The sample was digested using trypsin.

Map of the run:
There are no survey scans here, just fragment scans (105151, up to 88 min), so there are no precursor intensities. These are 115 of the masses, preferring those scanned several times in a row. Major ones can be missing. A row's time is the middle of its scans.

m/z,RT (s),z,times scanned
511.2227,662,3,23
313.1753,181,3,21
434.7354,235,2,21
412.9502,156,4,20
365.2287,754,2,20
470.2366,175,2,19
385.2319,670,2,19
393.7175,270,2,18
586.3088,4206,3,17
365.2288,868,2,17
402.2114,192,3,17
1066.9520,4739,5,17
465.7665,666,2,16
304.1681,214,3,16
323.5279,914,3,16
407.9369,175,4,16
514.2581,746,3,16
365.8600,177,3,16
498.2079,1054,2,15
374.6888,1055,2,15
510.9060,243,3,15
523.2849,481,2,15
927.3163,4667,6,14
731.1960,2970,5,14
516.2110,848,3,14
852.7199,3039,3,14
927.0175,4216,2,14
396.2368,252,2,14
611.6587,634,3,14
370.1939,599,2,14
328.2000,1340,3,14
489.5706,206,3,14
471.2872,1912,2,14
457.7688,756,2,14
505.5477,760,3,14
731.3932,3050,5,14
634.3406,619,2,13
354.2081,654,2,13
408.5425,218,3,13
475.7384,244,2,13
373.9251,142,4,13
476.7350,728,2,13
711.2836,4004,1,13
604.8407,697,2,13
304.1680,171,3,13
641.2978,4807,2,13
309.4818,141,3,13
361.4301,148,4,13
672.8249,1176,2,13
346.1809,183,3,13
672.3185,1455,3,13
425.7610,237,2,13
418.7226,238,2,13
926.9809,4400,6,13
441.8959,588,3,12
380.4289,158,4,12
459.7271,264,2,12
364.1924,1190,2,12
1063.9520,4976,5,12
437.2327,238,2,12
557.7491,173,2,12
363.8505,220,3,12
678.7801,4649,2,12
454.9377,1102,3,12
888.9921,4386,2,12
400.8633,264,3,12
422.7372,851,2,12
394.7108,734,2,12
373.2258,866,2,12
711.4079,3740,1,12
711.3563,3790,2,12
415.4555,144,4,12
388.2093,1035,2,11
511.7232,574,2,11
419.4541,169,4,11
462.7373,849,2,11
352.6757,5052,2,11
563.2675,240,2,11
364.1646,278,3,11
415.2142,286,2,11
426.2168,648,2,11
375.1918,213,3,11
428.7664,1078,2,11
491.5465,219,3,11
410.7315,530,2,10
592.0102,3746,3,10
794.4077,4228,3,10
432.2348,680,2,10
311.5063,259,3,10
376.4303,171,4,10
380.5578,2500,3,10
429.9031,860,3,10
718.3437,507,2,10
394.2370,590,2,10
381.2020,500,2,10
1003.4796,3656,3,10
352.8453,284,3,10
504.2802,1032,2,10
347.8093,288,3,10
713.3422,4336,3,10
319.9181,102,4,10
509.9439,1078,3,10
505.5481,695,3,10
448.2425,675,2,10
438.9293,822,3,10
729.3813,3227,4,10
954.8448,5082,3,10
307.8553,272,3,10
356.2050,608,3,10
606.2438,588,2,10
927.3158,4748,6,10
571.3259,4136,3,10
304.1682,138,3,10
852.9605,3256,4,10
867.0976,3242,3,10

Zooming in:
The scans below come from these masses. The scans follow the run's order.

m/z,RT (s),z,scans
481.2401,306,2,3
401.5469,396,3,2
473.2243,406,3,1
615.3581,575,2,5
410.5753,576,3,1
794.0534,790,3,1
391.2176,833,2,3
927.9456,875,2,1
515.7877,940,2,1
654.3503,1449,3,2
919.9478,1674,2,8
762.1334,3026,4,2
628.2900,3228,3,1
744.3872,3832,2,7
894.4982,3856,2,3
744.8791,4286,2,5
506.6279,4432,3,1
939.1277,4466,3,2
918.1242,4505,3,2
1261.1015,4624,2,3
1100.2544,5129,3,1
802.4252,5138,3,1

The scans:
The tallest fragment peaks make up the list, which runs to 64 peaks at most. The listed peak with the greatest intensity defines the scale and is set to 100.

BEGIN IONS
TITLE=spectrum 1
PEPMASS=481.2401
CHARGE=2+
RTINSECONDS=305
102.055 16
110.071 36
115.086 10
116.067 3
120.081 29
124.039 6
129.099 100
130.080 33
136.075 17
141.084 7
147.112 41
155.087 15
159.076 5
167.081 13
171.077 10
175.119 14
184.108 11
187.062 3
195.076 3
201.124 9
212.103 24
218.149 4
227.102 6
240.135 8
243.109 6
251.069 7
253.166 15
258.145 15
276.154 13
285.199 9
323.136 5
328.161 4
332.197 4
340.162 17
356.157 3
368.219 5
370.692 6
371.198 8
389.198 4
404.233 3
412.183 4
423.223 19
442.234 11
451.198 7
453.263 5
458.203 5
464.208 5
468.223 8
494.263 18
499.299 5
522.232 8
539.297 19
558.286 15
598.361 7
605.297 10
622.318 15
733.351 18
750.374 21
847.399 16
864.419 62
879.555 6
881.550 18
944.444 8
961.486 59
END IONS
Suggested sequence: PNQQAFEK [very strong]
Interpreted peaks: 102.06 immonium E; 120.08 immonium F; 147.11 y1; 184.11 a2; 195.08 b2-NH3; 212.10 b2; 258.15 y2-H2O; 276.15 y2; 323.14 b3-NH3; 328.16 int QQA; 340.16 b3; 423.22 y3; 451.20 b4-NH3; 468.22 b4; 494.26 y4; 522.23 b5-NH3; 605.30 y5-NH3; 622.32 y5; 733.35 y6-NH3; 750.37 y6; 847.40 y7-NH3; 864.42 y7

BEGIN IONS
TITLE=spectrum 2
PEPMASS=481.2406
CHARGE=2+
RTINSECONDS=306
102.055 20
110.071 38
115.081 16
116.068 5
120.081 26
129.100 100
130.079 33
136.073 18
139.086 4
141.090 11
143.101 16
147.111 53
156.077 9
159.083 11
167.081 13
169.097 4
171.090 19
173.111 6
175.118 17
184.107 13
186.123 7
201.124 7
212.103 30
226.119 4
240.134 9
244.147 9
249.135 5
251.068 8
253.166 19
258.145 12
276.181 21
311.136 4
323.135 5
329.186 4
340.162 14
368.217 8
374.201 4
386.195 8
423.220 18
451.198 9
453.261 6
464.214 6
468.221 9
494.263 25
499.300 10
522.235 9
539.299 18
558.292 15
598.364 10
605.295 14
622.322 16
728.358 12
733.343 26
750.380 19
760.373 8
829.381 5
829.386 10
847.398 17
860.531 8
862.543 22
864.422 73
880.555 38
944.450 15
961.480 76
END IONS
The same precursor as scan 1 and at about the same time. Shared peaks include scan 1's b3, b4, y1, y3, y4, y5, y6 and y7.
Suggested sequence: PNQQAFEK [very strong]
Interpreted peaks: 102.06 immonium E; 120.08 immonium F; 147.11 y1; 184.11 a2; 212.10 b2; 258.15 y2-H2O; 323.14 b3-NH3; 340.16 b3; 423.22 y3; 451.20 b4-NH3; 468.22 b4; 494.26 y4; 522.24 b5-NH3; 605.30 y5-NH3; 622.32 y5; 750.38 y6; 847.40 y7-NH3; 864.42 y7; 961.48 parent

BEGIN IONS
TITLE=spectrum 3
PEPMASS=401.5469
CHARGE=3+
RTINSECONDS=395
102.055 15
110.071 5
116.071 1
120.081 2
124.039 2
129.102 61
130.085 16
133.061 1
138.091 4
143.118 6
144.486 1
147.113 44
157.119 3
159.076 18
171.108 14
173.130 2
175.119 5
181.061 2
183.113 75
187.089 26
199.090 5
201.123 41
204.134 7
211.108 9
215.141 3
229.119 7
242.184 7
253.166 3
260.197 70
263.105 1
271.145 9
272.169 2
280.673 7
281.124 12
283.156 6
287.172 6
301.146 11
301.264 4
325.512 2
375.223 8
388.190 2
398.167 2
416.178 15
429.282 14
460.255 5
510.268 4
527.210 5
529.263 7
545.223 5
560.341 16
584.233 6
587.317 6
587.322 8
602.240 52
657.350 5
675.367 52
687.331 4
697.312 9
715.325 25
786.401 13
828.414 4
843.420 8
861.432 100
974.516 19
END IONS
Suggested sequence: EVLGEDGKDIK [very strong]
Interpreted peaks: 102.06 a1; 129.10 y1-H2O; 130.09 y1-NH3; 147.11 y1; 201.12 a2; 211.11 b2-H2O; 229.12 b2; 260.20 y2; 280.67 y5(2+); 325.51 y9(3+); 375.22 y3; 416.18 int DGKD; 560.34 y5; 675.37 y6; 786.40 y7-H2O; 828.41 b8; 843.42 y8-H2O; 861.43 y8; 974.52 y9

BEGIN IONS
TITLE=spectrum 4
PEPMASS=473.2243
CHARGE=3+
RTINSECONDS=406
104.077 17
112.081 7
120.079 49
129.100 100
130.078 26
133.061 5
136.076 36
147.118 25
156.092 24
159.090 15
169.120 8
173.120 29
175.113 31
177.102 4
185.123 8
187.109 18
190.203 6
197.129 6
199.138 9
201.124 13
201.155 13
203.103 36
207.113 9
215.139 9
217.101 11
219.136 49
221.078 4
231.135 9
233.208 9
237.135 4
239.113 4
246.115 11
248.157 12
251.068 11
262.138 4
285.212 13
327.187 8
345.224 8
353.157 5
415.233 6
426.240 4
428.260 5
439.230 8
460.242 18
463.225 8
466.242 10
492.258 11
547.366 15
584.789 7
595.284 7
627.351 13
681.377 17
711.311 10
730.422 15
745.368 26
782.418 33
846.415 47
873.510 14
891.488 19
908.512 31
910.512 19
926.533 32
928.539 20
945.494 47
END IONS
Suggested sequence: HTNLEAEYPDTK [strong]
Interpreted peaks: 136.08 immonium Y; 231.14 y2-NH3; 239.11 b2; 248.16 y2; 353.16 b3; 460.24 y4; 466.24 b4; 595.28 b5

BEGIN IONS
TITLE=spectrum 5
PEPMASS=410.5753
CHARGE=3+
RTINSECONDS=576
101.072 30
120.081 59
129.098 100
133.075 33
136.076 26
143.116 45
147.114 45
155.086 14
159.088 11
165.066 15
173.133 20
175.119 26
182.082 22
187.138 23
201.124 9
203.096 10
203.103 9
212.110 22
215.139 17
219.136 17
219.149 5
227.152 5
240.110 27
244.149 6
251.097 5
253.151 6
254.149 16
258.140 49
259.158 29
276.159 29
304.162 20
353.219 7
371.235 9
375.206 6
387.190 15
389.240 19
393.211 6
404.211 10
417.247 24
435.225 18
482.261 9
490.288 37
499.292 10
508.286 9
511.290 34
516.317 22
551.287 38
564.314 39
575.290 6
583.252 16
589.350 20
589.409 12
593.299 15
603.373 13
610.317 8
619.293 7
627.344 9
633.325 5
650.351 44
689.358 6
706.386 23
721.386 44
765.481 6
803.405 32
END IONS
Suggested sequence: KIEQQLTLEK [very strong]
Interpreted peaks: 101.07 immonium Q; 147.11 y1; 258.14 y2-H2O; 276.16 y2; 353.22 b3-H2O; 371.24 b3; 389.24 y3; 482.26 b4-NH3; 490.29 y4; 499.29 b4; 603.37 y5; 610.32 b5-NH3; 627.34 b5

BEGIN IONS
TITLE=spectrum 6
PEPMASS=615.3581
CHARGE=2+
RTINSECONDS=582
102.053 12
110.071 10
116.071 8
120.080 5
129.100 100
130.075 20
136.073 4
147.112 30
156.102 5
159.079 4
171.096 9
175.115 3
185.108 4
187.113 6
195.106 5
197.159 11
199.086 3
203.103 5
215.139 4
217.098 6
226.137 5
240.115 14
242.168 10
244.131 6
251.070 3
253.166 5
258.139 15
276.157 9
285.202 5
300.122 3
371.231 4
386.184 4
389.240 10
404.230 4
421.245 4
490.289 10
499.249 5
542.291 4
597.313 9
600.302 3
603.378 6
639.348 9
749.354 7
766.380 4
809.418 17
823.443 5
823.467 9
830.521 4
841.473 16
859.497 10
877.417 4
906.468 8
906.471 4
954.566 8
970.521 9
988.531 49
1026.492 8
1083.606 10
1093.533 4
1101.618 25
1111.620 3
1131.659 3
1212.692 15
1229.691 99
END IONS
The same neutral mass as scan 5, at another charge and at about the same time. The peaks in common include that scan's b3, y1, y2, y3, y4 and y5.
Suggested sequence: KIEQQLTLEK [very strong]
Interpreted peaks: 147.11 y1; 276.16 y2; 371.23 b3; 389.24 y3; 421.25 b7(2+); 490.29 y4; 499.25 int IEQQ; 603.38 y5; 823.47 b7-H2O; 841.47 b7; 859.50 y7; 954.57 b8; 970.52 y8-H2O; 988.53 y8; 1083.61 b9; 1101.62 y9

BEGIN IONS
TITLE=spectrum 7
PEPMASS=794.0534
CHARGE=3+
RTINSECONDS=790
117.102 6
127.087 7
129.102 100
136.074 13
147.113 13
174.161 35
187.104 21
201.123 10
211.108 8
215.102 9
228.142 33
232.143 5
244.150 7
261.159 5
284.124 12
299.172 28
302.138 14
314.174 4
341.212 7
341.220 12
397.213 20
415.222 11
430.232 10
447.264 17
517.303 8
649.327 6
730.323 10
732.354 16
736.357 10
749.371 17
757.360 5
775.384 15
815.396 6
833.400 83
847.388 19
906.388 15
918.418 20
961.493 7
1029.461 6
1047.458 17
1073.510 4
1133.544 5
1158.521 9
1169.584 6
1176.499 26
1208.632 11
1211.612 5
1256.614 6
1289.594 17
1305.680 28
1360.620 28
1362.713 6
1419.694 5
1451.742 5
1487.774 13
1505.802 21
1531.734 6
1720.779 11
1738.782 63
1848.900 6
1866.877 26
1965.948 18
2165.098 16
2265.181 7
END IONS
Suggested sequence: DVSIVKPEEGDSYKPSSDGGSVK [very strong]
Interpreted peaks: 129.10 y1-H2O; 136.07 immonium Y; 147.11 y1; 187.10 a2; 215.10 b2; 284.12 b3-H2O; 302.14 b3; 397.21 b4-H2O; 415.22 b4; 430.23 y5-NH3; 447.26 y5; 649.33 y7; 736.36 y8; 815.40 y9-H2O; 833.40 y9; 961.49 y10; 1169.58 b11; 1211.61 y12; 1256.61 b12; 1419.69 b13; 1720.78 y17-H2O; 1738.78 y17; 1848.90 y18-H2O; 1866.88 y18; 1965.95 y19; 2265.18 y22

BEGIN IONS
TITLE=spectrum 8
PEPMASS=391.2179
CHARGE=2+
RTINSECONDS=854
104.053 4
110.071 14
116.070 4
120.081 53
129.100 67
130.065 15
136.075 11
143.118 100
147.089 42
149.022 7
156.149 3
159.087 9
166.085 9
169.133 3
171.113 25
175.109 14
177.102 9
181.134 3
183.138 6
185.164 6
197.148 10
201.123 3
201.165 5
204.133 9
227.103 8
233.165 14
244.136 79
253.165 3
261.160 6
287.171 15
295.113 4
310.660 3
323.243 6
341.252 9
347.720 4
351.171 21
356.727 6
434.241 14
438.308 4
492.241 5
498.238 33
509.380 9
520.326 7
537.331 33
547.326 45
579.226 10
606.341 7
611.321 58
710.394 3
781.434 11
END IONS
Suggested sequence: AVLFM[Oxidation]GK [very strong]
Interpreted peaks: 104.05 immonium M; 120.08 immonium F; 143.12 a2; 171.11 b2; 204.13 y2; 287.17 y3-CH4SO; 351.17 y3; 434.24 y4-CH4SO; 498.24 y4; 547.33 y5-CH4SO; 611.32 y5; 710.39 y6

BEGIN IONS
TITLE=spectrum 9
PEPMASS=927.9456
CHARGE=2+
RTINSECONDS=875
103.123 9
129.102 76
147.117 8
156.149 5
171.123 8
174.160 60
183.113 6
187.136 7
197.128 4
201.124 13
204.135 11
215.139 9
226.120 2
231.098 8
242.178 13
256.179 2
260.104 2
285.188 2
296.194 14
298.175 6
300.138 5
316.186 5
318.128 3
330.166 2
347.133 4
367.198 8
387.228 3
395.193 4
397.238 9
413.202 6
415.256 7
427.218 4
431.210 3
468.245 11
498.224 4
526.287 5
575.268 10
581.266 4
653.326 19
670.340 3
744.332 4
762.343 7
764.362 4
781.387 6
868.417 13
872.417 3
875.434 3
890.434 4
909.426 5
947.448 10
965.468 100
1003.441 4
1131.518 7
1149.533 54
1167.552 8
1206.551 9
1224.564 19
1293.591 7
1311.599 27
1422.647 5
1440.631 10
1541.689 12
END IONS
Suggested sequence: VTITESGW[Oxidation]PSQGQTYGK [strong]
Interpreted peaks: 129.10 y1-H2O; 183.11 b2-H2O; 197.13 int TI-H2O; 201.12 b2; 204.14 y2; 215.14 int TI; 231.10 int TE; 260.10 int GW[Oxidation]; 296.19 b3-H2O; 298.18 int TIT-H2O; 316.19 int TIT; 318.13 int TES; 347.13 int SGW[Oxidation]; 367.20 y3; 415.26 b4; 468.25 y4; 526.29 b5-H2O; 575.27 y10-H2O(2+); 653.33 y6; 670.34 b7-H2O; 762.34 y14-H2O(2+); 764.36 y7-NH3; 781.39 y7; 868.42 y8; 872.42 b8-H2O; 890.43 b8; 965.47 y9; 1149.53 y10-H2O; 1167.55 y10; 1206.55 y11-H2O; 1224.56 y11; 1293.59 y12-H2O; 1311.60 y12; 1440.63 y13; 1541.69 y14

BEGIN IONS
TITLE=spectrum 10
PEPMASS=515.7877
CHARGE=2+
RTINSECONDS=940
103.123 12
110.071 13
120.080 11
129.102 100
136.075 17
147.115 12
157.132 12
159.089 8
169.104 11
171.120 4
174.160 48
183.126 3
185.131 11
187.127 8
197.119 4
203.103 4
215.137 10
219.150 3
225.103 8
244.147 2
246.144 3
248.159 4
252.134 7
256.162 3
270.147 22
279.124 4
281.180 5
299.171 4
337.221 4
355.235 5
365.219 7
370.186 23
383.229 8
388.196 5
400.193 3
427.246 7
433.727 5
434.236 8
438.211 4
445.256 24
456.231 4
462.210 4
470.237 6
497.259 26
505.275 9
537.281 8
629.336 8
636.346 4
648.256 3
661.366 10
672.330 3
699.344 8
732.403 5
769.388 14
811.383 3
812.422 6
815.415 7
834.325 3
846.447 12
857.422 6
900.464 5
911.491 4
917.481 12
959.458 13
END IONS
Suggested sequence: IANAGVAWTK [very strong]
Interpreted peaks: 129.10 y1-H2O; 147.12 y1; 157.13 a2; 159.09 immonium W; 185.13 b2; 248.16 y2; 299.17 b3; 434.24 y3; 505.28 y4; 661.37 y6; 732.40 y7; 846.45 y8; 900.46 y9-NH3; 917.48 y9

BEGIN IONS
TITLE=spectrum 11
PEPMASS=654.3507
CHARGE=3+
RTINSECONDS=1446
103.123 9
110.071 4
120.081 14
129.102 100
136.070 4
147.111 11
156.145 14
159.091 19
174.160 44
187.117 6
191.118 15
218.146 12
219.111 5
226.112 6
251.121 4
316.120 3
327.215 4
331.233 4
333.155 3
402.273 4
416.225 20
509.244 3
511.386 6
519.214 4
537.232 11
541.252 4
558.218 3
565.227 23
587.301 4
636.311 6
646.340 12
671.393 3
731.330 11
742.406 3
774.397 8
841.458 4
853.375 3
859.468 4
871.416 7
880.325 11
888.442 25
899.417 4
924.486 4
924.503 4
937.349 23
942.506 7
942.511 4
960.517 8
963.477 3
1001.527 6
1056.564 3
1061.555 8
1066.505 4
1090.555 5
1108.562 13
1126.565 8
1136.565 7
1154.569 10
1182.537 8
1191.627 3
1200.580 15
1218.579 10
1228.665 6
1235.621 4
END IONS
Suggested sequence: AFNKPLSTTLNQDEAIAK [very strong]
Interpreted peaks: 120.08 immonium F; 129.10 y1-H2O; 147.11 y1; 191.12 a2; 218.15 y2; 219.11 b2; 331.23 y3; 333.16 b3; 402.27 y4; 646.34 y6; 671.39 b6; 774.40 y7; 841.46 b8-H2O; 859.47 b8; 871.42 y8-NH3; 888.44 y8; 942.51 b9-H2O; 960.52 b9; 1001.53 y9; 1056.56 b10-NH3

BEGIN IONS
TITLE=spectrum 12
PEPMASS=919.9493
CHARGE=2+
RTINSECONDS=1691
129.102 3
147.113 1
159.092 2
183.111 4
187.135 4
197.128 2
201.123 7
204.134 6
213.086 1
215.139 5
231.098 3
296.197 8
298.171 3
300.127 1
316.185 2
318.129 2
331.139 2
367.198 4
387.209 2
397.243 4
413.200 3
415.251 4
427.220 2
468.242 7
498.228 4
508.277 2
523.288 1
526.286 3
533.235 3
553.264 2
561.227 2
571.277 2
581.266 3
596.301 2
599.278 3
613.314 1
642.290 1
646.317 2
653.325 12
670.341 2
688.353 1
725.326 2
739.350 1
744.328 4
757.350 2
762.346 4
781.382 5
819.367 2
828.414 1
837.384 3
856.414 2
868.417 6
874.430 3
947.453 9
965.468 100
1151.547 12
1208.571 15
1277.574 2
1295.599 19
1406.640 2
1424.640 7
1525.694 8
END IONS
Relative to scan 9, this peptide measures about 15.99 Da lighter. Shared peaks include scan 9's b4, y2, y3, y4, y6, y7, y8 and y9. Moved by the same mass: that scan's b8 to 874.43, y10 to 1151.55, y11 to 1208.57, y12 to 1295.60, y13 to 1424.64.
Suggested sequence: VTITESGWPSQGQTYGK [very strong]
Interpreted peaks: 129.10 y1-H2O; 147.11 y1; 159.09 immonium W; 183.11 b2-H2O; 197.13 int TI-H2O; 201.12 b2; 204.13 y2; 213.09 int TE-H2O; 215.14 int TI; 231.10 int TE; 296.20 b3-H2O; 316.19 int TIT; 318.13 int TES; 331.14 int SGW; 367.20 y3; 397.24 b4-H2O; 415.25 b4; 468.24 y4; 498.23 int PSQGQ; 526.29 b5-H2O; 596.30 y5; 599.28 int PSQGQT; 613.31 b6-H2O; 653.33 y6; 670.34 b7-H2O; 688.35 b7; 781.38 y7; 856.41 b8-H2O; 868.42 y8; 874.43 b8; 947.45 y9-H2O; 965.47 y9; 1151.55 y10; 1208.57 y11; 1295.60 y12; 1406.64 y13-H2O; 1424.64 y13; 1525.69 y14

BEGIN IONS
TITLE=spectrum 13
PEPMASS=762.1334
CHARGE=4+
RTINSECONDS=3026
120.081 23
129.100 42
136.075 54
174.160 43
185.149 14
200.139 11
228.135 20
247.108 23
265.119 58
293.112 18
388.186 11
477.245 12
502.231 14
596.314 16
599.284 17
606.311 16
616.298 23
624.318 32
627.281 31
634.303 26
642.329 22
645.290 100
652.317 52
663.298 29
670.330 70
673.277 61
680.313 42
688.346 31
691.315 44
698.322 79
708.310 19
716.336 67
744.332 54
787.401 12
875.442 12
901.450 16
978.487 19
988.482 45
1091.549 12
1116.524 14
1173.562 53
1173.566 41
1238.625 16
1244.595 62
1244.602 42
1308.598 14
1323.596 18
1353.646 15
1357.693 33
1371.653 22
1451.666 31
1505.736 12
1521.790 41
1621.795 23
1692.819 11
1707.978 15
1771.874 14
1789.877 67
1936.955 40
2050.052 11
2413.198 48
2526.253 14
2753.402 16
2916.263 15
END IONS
Suggested sequence: EYLNLPEHIFPATYLAGQSGDQRP[Oxidation]QGK [moderate]
Interpreted peaks: 120.08 immonium F; 136.08 immonium Y; 265.12 a2; 293.11 b2; 388.19 b3-H2O; 477.25 int LPEH; 502.23 b4-H2O; 616.30 b5-NH3; 624.32 int PEHIF; 670.33 y13-H2O(2+); 901.45 y8; 978.49 b8-H2O; 988.48 y9; 1091.55 b9-H2O; 1116.52 y10; 1173.56 y11; 1238.63 b10-H2O; 1244.60 y12; 1357.69 y13; 1621.80 y15; 1692.82 y16; 1771.87 y17-H2O; 1789.88 y17; 1936.96 y18; 2050.05 y19; 2413.20 y22; 2526.25 y23; 2753.40 y25

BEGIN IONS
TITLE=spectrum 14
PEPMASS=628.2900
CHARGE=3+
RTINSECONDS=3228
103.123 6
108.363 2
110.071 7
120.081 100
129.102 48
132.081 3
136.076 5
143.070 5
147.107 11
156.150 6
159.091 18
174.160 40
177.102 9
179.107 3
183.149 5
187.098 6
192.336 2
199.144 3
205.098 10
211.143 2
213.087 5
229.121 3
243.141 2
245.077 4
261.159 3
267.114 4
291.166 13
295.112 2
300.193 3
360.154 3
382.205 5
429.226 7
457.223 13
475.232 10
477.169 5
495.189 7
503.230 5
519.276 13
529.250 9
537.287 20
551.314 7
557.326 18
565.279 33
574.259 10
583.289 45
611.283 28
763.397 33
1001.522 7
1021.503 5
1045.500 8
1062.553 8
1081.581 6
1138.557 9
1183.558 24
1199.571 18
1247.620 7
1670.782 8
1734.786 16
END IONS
Suggested sequence: FGWDEHSM[Oxidation]IPDFLSGK selected as M+1 [weak]
Interpreted peaks: 110.07 immonium H; 120.08 immonium F; 129.10 y1-H2O; 159.09 immonium W; 177.10 a2; 205.10 b2; 291.17 y3; 360.15 int PDF; 382.21 y7(2+); 551.31 y5; 763.40 y7; 1247.62 y11; 1670.78 y15-CH4SO; 1734.79 y15

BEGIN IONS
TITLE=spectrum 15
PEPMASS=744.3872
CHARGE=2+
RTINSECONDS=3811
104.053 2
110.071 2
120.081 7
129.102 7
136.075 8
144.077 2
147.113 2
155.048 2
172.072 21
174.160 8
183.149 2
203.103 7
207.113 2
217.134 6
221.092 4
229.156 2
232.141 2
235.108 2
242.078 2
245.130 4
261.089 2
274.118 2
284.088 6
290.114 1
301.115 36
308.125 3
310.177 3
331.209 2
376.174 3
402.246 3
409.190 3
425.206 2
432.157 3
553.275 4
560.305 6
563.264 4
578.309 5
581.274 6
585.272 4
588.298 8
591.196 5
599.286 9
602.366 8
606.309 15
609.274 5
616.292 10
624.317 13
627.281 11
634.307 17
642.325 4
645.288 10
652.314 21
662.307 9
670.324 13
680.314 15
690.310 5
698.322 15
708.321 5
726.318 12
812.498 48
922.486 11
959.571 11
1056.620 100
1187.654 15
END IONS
Suggested sequence: NGEMPFPISLAVGR [very strong]
Interpreted peaks: 104.05 immonium M; 120.08 immonium F; 144.08 a2; 155.05 b2-NH3; 172.07 b2; 217.13 int PF-CO; 232.14 y2; 245.13 int PF; 261.09 int EM; 284.09 b3-NH3; 301.12 b3; 331.21 y3; 402.25 y4; 432.16 b4; 602.37 y6; 812.50 y8; 959.57 y9; 1056.62 y10; 1187.65 y11

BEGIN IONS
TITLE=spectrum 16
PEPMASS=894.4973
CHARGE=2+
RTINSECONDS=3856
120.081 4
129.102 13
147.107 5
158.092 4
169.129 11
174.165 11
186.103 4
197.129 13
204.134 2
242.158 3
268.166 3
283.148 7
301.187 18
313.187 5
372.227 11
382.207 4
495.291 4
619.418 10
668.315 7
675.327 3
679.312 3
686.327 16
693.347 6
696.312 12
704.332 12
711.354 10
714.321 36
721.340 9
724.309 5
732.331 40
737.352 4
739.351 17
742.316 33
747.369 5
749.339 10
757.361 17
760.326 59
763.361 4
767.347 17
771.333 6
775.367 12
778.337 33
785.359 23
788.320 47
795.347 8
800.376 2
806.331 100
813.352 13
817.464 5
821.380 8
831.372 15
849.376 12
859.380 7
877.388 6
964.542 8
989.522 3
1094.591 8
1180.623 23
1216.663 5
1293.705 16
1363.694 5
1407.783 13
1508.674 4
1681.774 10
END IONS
Suggested sequence: NAPVLLSEFTGSAQILK [weak]
Interpreted peaks: 120.08 immonium F; 129.10 y1-H2O; 158.09 a2; 382.21 b4; 495.29 b5; 817.46 y8; 964.54 y9; 1180.62 y11; 1293.71 y12

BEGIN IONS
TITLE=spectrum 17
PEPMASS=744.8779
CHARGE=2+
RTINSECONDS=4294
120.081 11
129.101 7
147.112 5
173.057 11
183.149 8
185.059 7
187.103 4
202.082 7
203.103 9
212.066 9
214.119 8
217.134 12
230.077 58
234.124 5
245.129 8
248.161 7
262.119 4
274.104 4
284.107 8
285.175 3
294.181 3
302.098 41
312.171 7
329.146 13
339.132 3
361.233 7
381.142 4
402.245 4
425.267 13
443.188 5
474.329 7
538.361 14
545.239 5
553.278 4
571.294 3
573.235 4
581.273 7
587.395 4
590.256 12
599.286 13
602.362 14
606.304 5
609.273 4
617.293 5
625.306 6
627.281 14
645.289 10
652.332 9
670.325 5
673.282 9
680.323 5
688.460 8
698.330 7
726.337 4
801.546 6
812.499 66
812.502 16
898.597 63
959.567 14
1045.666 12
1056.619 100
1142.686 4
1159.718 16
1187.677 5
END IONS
Compared with scan 15, the neutral mass is about 0.98 Da heavier. Recurring here: scan 15's y4, y6, y8, y9 and y10. Shifted by that mass: scan 15's b2 to 173.06, b3 to 302.10.
Suggested sequence: N[Deamidated]GEMPFPISLAVGR [very strong]
Interpreted peaks: 120.08 immonium F; 173.06 b2; 274.10 a3; 302.10 b3; 402.25 y4; 602.36 y6; 812.50 y8; 959.57 y9; 1056.62 y10

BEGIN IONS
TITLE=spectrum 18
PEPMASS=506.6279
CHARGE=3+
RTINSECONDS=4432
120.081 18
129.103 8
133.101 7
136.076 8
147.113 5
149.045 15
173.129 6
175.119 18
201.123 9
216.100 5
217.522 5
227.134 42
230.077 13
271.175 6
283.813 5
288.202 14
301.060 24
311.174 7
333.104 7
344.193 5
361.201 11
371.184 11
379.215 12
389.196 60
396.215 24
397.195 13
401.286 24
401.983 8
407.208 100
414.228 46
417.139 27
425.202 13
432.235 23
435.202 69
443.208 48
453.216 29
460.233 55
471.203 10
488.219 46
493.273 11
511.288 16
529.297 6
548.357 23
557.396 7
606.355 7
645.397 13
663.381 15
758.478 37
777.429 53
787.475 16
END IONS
Suggested sequence: INTLSLVNDFIIR [very strong]
Interpreted peaks: 120.08 immonium F; 175.12 y1; 271.18 y2-NH3; 288.20 y2; 311.17 b3-H2O; 401.29 y3; 511.29 b5-H2O; 529.30 b5; 548.36 y4; 663.38 y5; 777.43 y6

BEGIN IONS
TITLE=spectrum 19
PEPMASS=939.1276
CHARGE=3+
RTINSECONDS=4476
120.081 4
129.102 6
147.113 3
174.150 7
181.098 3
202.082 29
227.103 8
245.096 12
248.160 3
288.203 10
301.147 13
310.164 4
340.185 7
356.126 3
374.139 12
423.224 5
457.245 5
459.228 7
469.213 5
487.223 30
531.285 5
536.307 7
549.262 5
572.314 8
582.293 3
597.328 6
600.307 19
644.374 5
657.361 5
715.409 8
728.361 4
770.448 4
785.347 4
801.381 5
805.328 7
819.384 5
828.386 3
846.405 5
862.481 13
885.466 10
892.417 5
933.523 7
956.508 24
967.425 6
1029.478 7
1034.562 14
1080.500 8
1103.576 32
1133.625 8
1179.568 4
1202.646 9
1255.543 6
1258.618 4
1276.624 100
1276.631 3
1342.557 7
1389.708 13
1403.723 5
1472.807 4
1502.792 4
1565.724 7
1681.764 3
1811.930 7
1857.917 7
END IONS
Suggested sequence: NDGNPDTHSFVASPEIVTAFAIAGDLR selected as M+1 [strong]
Interpreted peaks: 120.08 immonium F; 202.08 a2; 288.20 y2; 340.19 int PEI; 423.22 y8-NH3(2+); 531.29 y5; 644.37 y6; 715.41 y7; 862.48 y8; 933.52 y9; 1034.56 y10; 1133.63 y11; 1255.54 b12; 1342.56 b13; 1472.81 y14; 1681.76 b16

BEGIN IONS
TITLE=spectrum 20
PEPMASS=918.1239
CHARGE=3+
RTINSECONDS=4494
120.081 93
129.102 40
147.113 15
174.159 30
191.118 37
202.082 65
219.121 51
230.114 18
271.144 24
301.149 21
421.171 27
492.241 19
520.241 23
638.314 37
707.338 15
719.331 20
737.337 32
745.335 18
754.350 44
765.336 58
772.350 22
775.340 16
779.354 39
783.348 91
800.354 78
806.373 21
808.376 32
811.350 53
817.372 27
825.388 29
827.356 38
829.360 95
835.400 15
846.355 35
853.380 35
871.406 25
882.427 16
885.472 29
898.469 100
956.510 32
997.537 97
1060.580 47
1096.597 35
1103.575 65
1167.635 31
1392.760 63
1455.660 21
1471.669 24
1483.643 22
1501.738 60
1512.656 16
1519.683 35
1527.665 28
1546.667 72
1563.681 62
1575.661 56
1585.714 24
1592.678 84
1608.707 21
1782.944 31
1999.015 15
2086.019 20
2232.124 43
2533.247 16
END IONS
Suggested sequence: FASDVFSTN[Deamidated]FKDPGAAVVFINDYVK [strong]; or FASDVFSTNFKDPGAAVVFINDYVK selected as M+1 [very weak]
The 1 Da shift has two readings: isotope or deamidation.
Interpreted peaks, taking the likeliest candidate: 120.08 immonium F; 129.10 y1-H2O; 147.11 y1; 191.12 a2; 421.17 b4; 520.24 b5; 638.31 y5; 754.35 b7; 898.47 y7; 997.54 y8; 1096.60 y9; 1167.64 y10; 1392.76 y13; 1585.71 b15; 1782.94 y16; 1999.02 y18

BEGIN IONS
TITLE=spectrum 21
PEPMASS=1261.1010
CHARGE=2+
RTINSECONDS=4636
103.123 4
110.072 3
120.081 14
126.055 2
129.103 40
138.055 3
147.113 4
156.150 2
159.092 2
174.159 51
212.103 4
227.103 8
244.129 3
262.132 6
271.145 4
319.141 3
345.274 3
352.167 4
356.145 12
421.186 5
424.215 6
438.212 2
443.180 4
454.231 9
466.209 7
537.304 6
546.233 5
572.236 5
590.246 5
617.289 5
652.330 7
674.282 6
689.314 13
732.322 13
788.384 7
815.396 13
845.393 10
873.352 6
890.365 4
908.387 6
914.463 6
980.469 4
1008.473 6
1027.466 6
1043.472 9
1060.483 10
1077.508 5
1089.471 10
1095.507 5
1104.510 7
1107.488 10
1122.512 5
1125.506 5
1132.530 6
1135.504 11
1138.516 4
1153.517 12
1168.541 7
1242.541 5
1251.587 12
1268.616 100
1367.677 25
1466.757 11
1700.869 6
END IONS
Suggested sequence: FGFNPEESFVVPQEVYDLYNK [very strong]
Interpreted peaks: 120.08 immonium F; 129.10 y1-H2O; 147.11 y1; 212.10 int NP; 227.10 int PE; 244.13 y2-NH3; 319.14 int GFN; 352.17 b3; 356.15 int PEE; 424.22 y3; 438.21 a4; 443.18 int PEES; 454.23 int VPQE; 466.21 b4; 537.30 y4; 546.23 b5-NH3; 590.25 int PEESF; 617.29 int PQEVY; 652.33 y5; 689.31 int PEESFV; 732.32 int PQEVYD; 815.40 y6; 890.37 b8-H2O; 908.39 b8; 914.46 y7; 1251.59 y10-NH3; 1268.62 y10; 1367.68 y11; 1466.76 y12; 1700.87 y14

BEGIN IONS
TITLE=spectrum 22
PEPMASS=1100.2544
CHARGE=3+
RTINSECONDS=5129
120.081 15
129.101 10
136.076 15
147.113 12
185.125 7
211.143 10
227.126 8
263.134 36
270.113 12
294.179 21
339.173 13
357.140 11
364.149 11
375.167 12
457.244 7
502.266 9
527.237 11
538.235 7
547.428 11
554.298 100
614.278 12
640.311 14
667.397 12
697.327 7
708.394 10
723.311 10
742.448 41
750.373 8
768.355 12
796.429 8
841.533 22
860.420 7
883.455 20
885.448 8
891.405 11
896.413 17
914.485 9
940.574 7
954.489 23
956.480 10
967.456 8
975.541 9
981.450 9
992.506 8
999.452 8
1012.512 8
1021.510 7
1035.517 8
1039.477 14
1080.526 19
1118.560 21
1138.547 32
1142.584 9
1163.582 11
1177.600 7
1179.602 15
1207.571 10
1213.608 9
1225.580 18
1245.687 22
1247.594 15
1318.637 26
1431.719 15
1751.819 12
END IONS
Suggested sequence: AYEYLGAQPGLPEITLATYFGTVVPNLSAIK selected as M+2 [strong]
Interpreted peaks: 120.08 immonium F; 129.10 y1-H2O; 136.08 immonium Y; 147.11 y1; 364.15 b3; 697.33 b6; 742.45 y7; 768.36 b7; 896.41 b8; 940.57 y9; 1163.58 b11

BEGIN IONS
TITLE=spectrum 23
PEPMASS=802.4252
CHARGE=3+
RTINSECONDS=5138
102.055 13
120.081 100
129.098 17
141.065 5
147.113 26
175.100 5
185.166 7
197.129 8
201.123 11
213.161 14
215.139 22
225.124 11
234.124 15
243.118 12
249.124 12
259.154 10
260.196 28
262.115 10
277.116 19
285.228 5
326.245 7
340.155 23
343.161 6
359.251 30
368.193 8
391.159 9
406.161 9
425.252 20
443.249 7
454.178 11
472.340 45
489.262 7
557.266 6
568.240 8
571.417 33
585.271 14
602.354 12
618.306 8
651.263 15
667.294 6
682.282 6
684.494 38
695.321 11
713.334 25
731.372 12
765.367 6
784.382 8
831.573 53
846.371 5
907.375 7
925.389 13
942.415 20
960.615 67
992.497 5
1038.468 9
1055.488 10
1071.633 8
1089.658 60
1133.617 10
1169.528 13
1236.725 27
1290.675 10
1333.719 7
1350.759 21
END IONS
Suggested sequence: ELDINQDGGINFEEFLVLVIK [very strong]
Interpreted peaks: 102.06 a1; 120.08 immonium F; 147.11 y1; 185.17 int LV-CO; 213.16 int LV; 215.14 a2; 225.12 b2-H2O; 249.12 int FE-CO; 260.20 y2; 277.12 int FE; 326.25 int LVL; 340.16 b3-H2O; 343.16 int DIN; 391.16 int NFE; 406.16 int FEE; 571.42 y5; 684.49 y6; 713.33 b6; 831.57 y7; 925.39 b9-NH3; 942.42 b9; 960.62 y8; 1038.47 b10-NH3; 1055.49 b10; 1071.63 y9-H2O; 1089.66 y9; 1169.53 b11; 1236.73 y10; 1333.72 y11-NH3; 1350.76 y11

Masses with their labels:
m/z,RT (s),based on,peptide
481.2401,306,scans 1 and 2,PNQQAFEK
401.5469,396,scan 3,EVLGEDGKDIK
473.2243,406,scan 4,HTNLEAEYPDTK
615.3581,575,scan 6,KIEQQLTLEK
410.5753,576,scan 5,KIEQQLTLEK
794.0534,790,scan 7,DVSIVKPEEGDSYKPSSDGGSVK
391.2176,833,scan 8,AVLFM[Oxidation]GK
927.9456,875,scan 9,VTITESGW[Oxidation]PSQGQTYGK
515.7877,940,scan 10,IANAGVAWTK
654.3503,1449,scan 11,AFNKPLSTTLNQDEAIAK
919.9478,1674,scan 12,VTITESGWPSQGQTYGK
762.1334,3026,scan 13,EYLNLPEHIFPATYLAGQSGDQRP[Oxidation]QGK (uncertain)
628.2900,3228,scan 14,FGWDEHSM[Oxidation]IPDFLSGK selected as M+1 (uncertain)
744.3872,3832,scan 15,NGEMPFPISLAVGR
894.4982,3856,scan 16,NAPVLLSEFTGSAQILK (uncertain)
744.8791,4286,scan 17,N[Deamidated]GEMPFPISLAVGR
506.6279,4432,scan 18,INTLSLVNDFIIR
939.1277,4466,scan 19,NDGNPDTHSFVASPEIVTAFAIAGDLR selected as M+1
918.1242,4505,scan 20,FASDVFSTN[Deamidated]FKDPGAAVVFINDYVK
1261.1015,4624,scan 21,FGFNPEESFVVPQEVYDLYNK
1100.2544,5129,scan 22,AYEYLGAQPGLPEITLATYFGTVVPNLSAIK selected as M+2
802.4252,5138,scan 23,ELDINQDGGINFEEFLVLVIK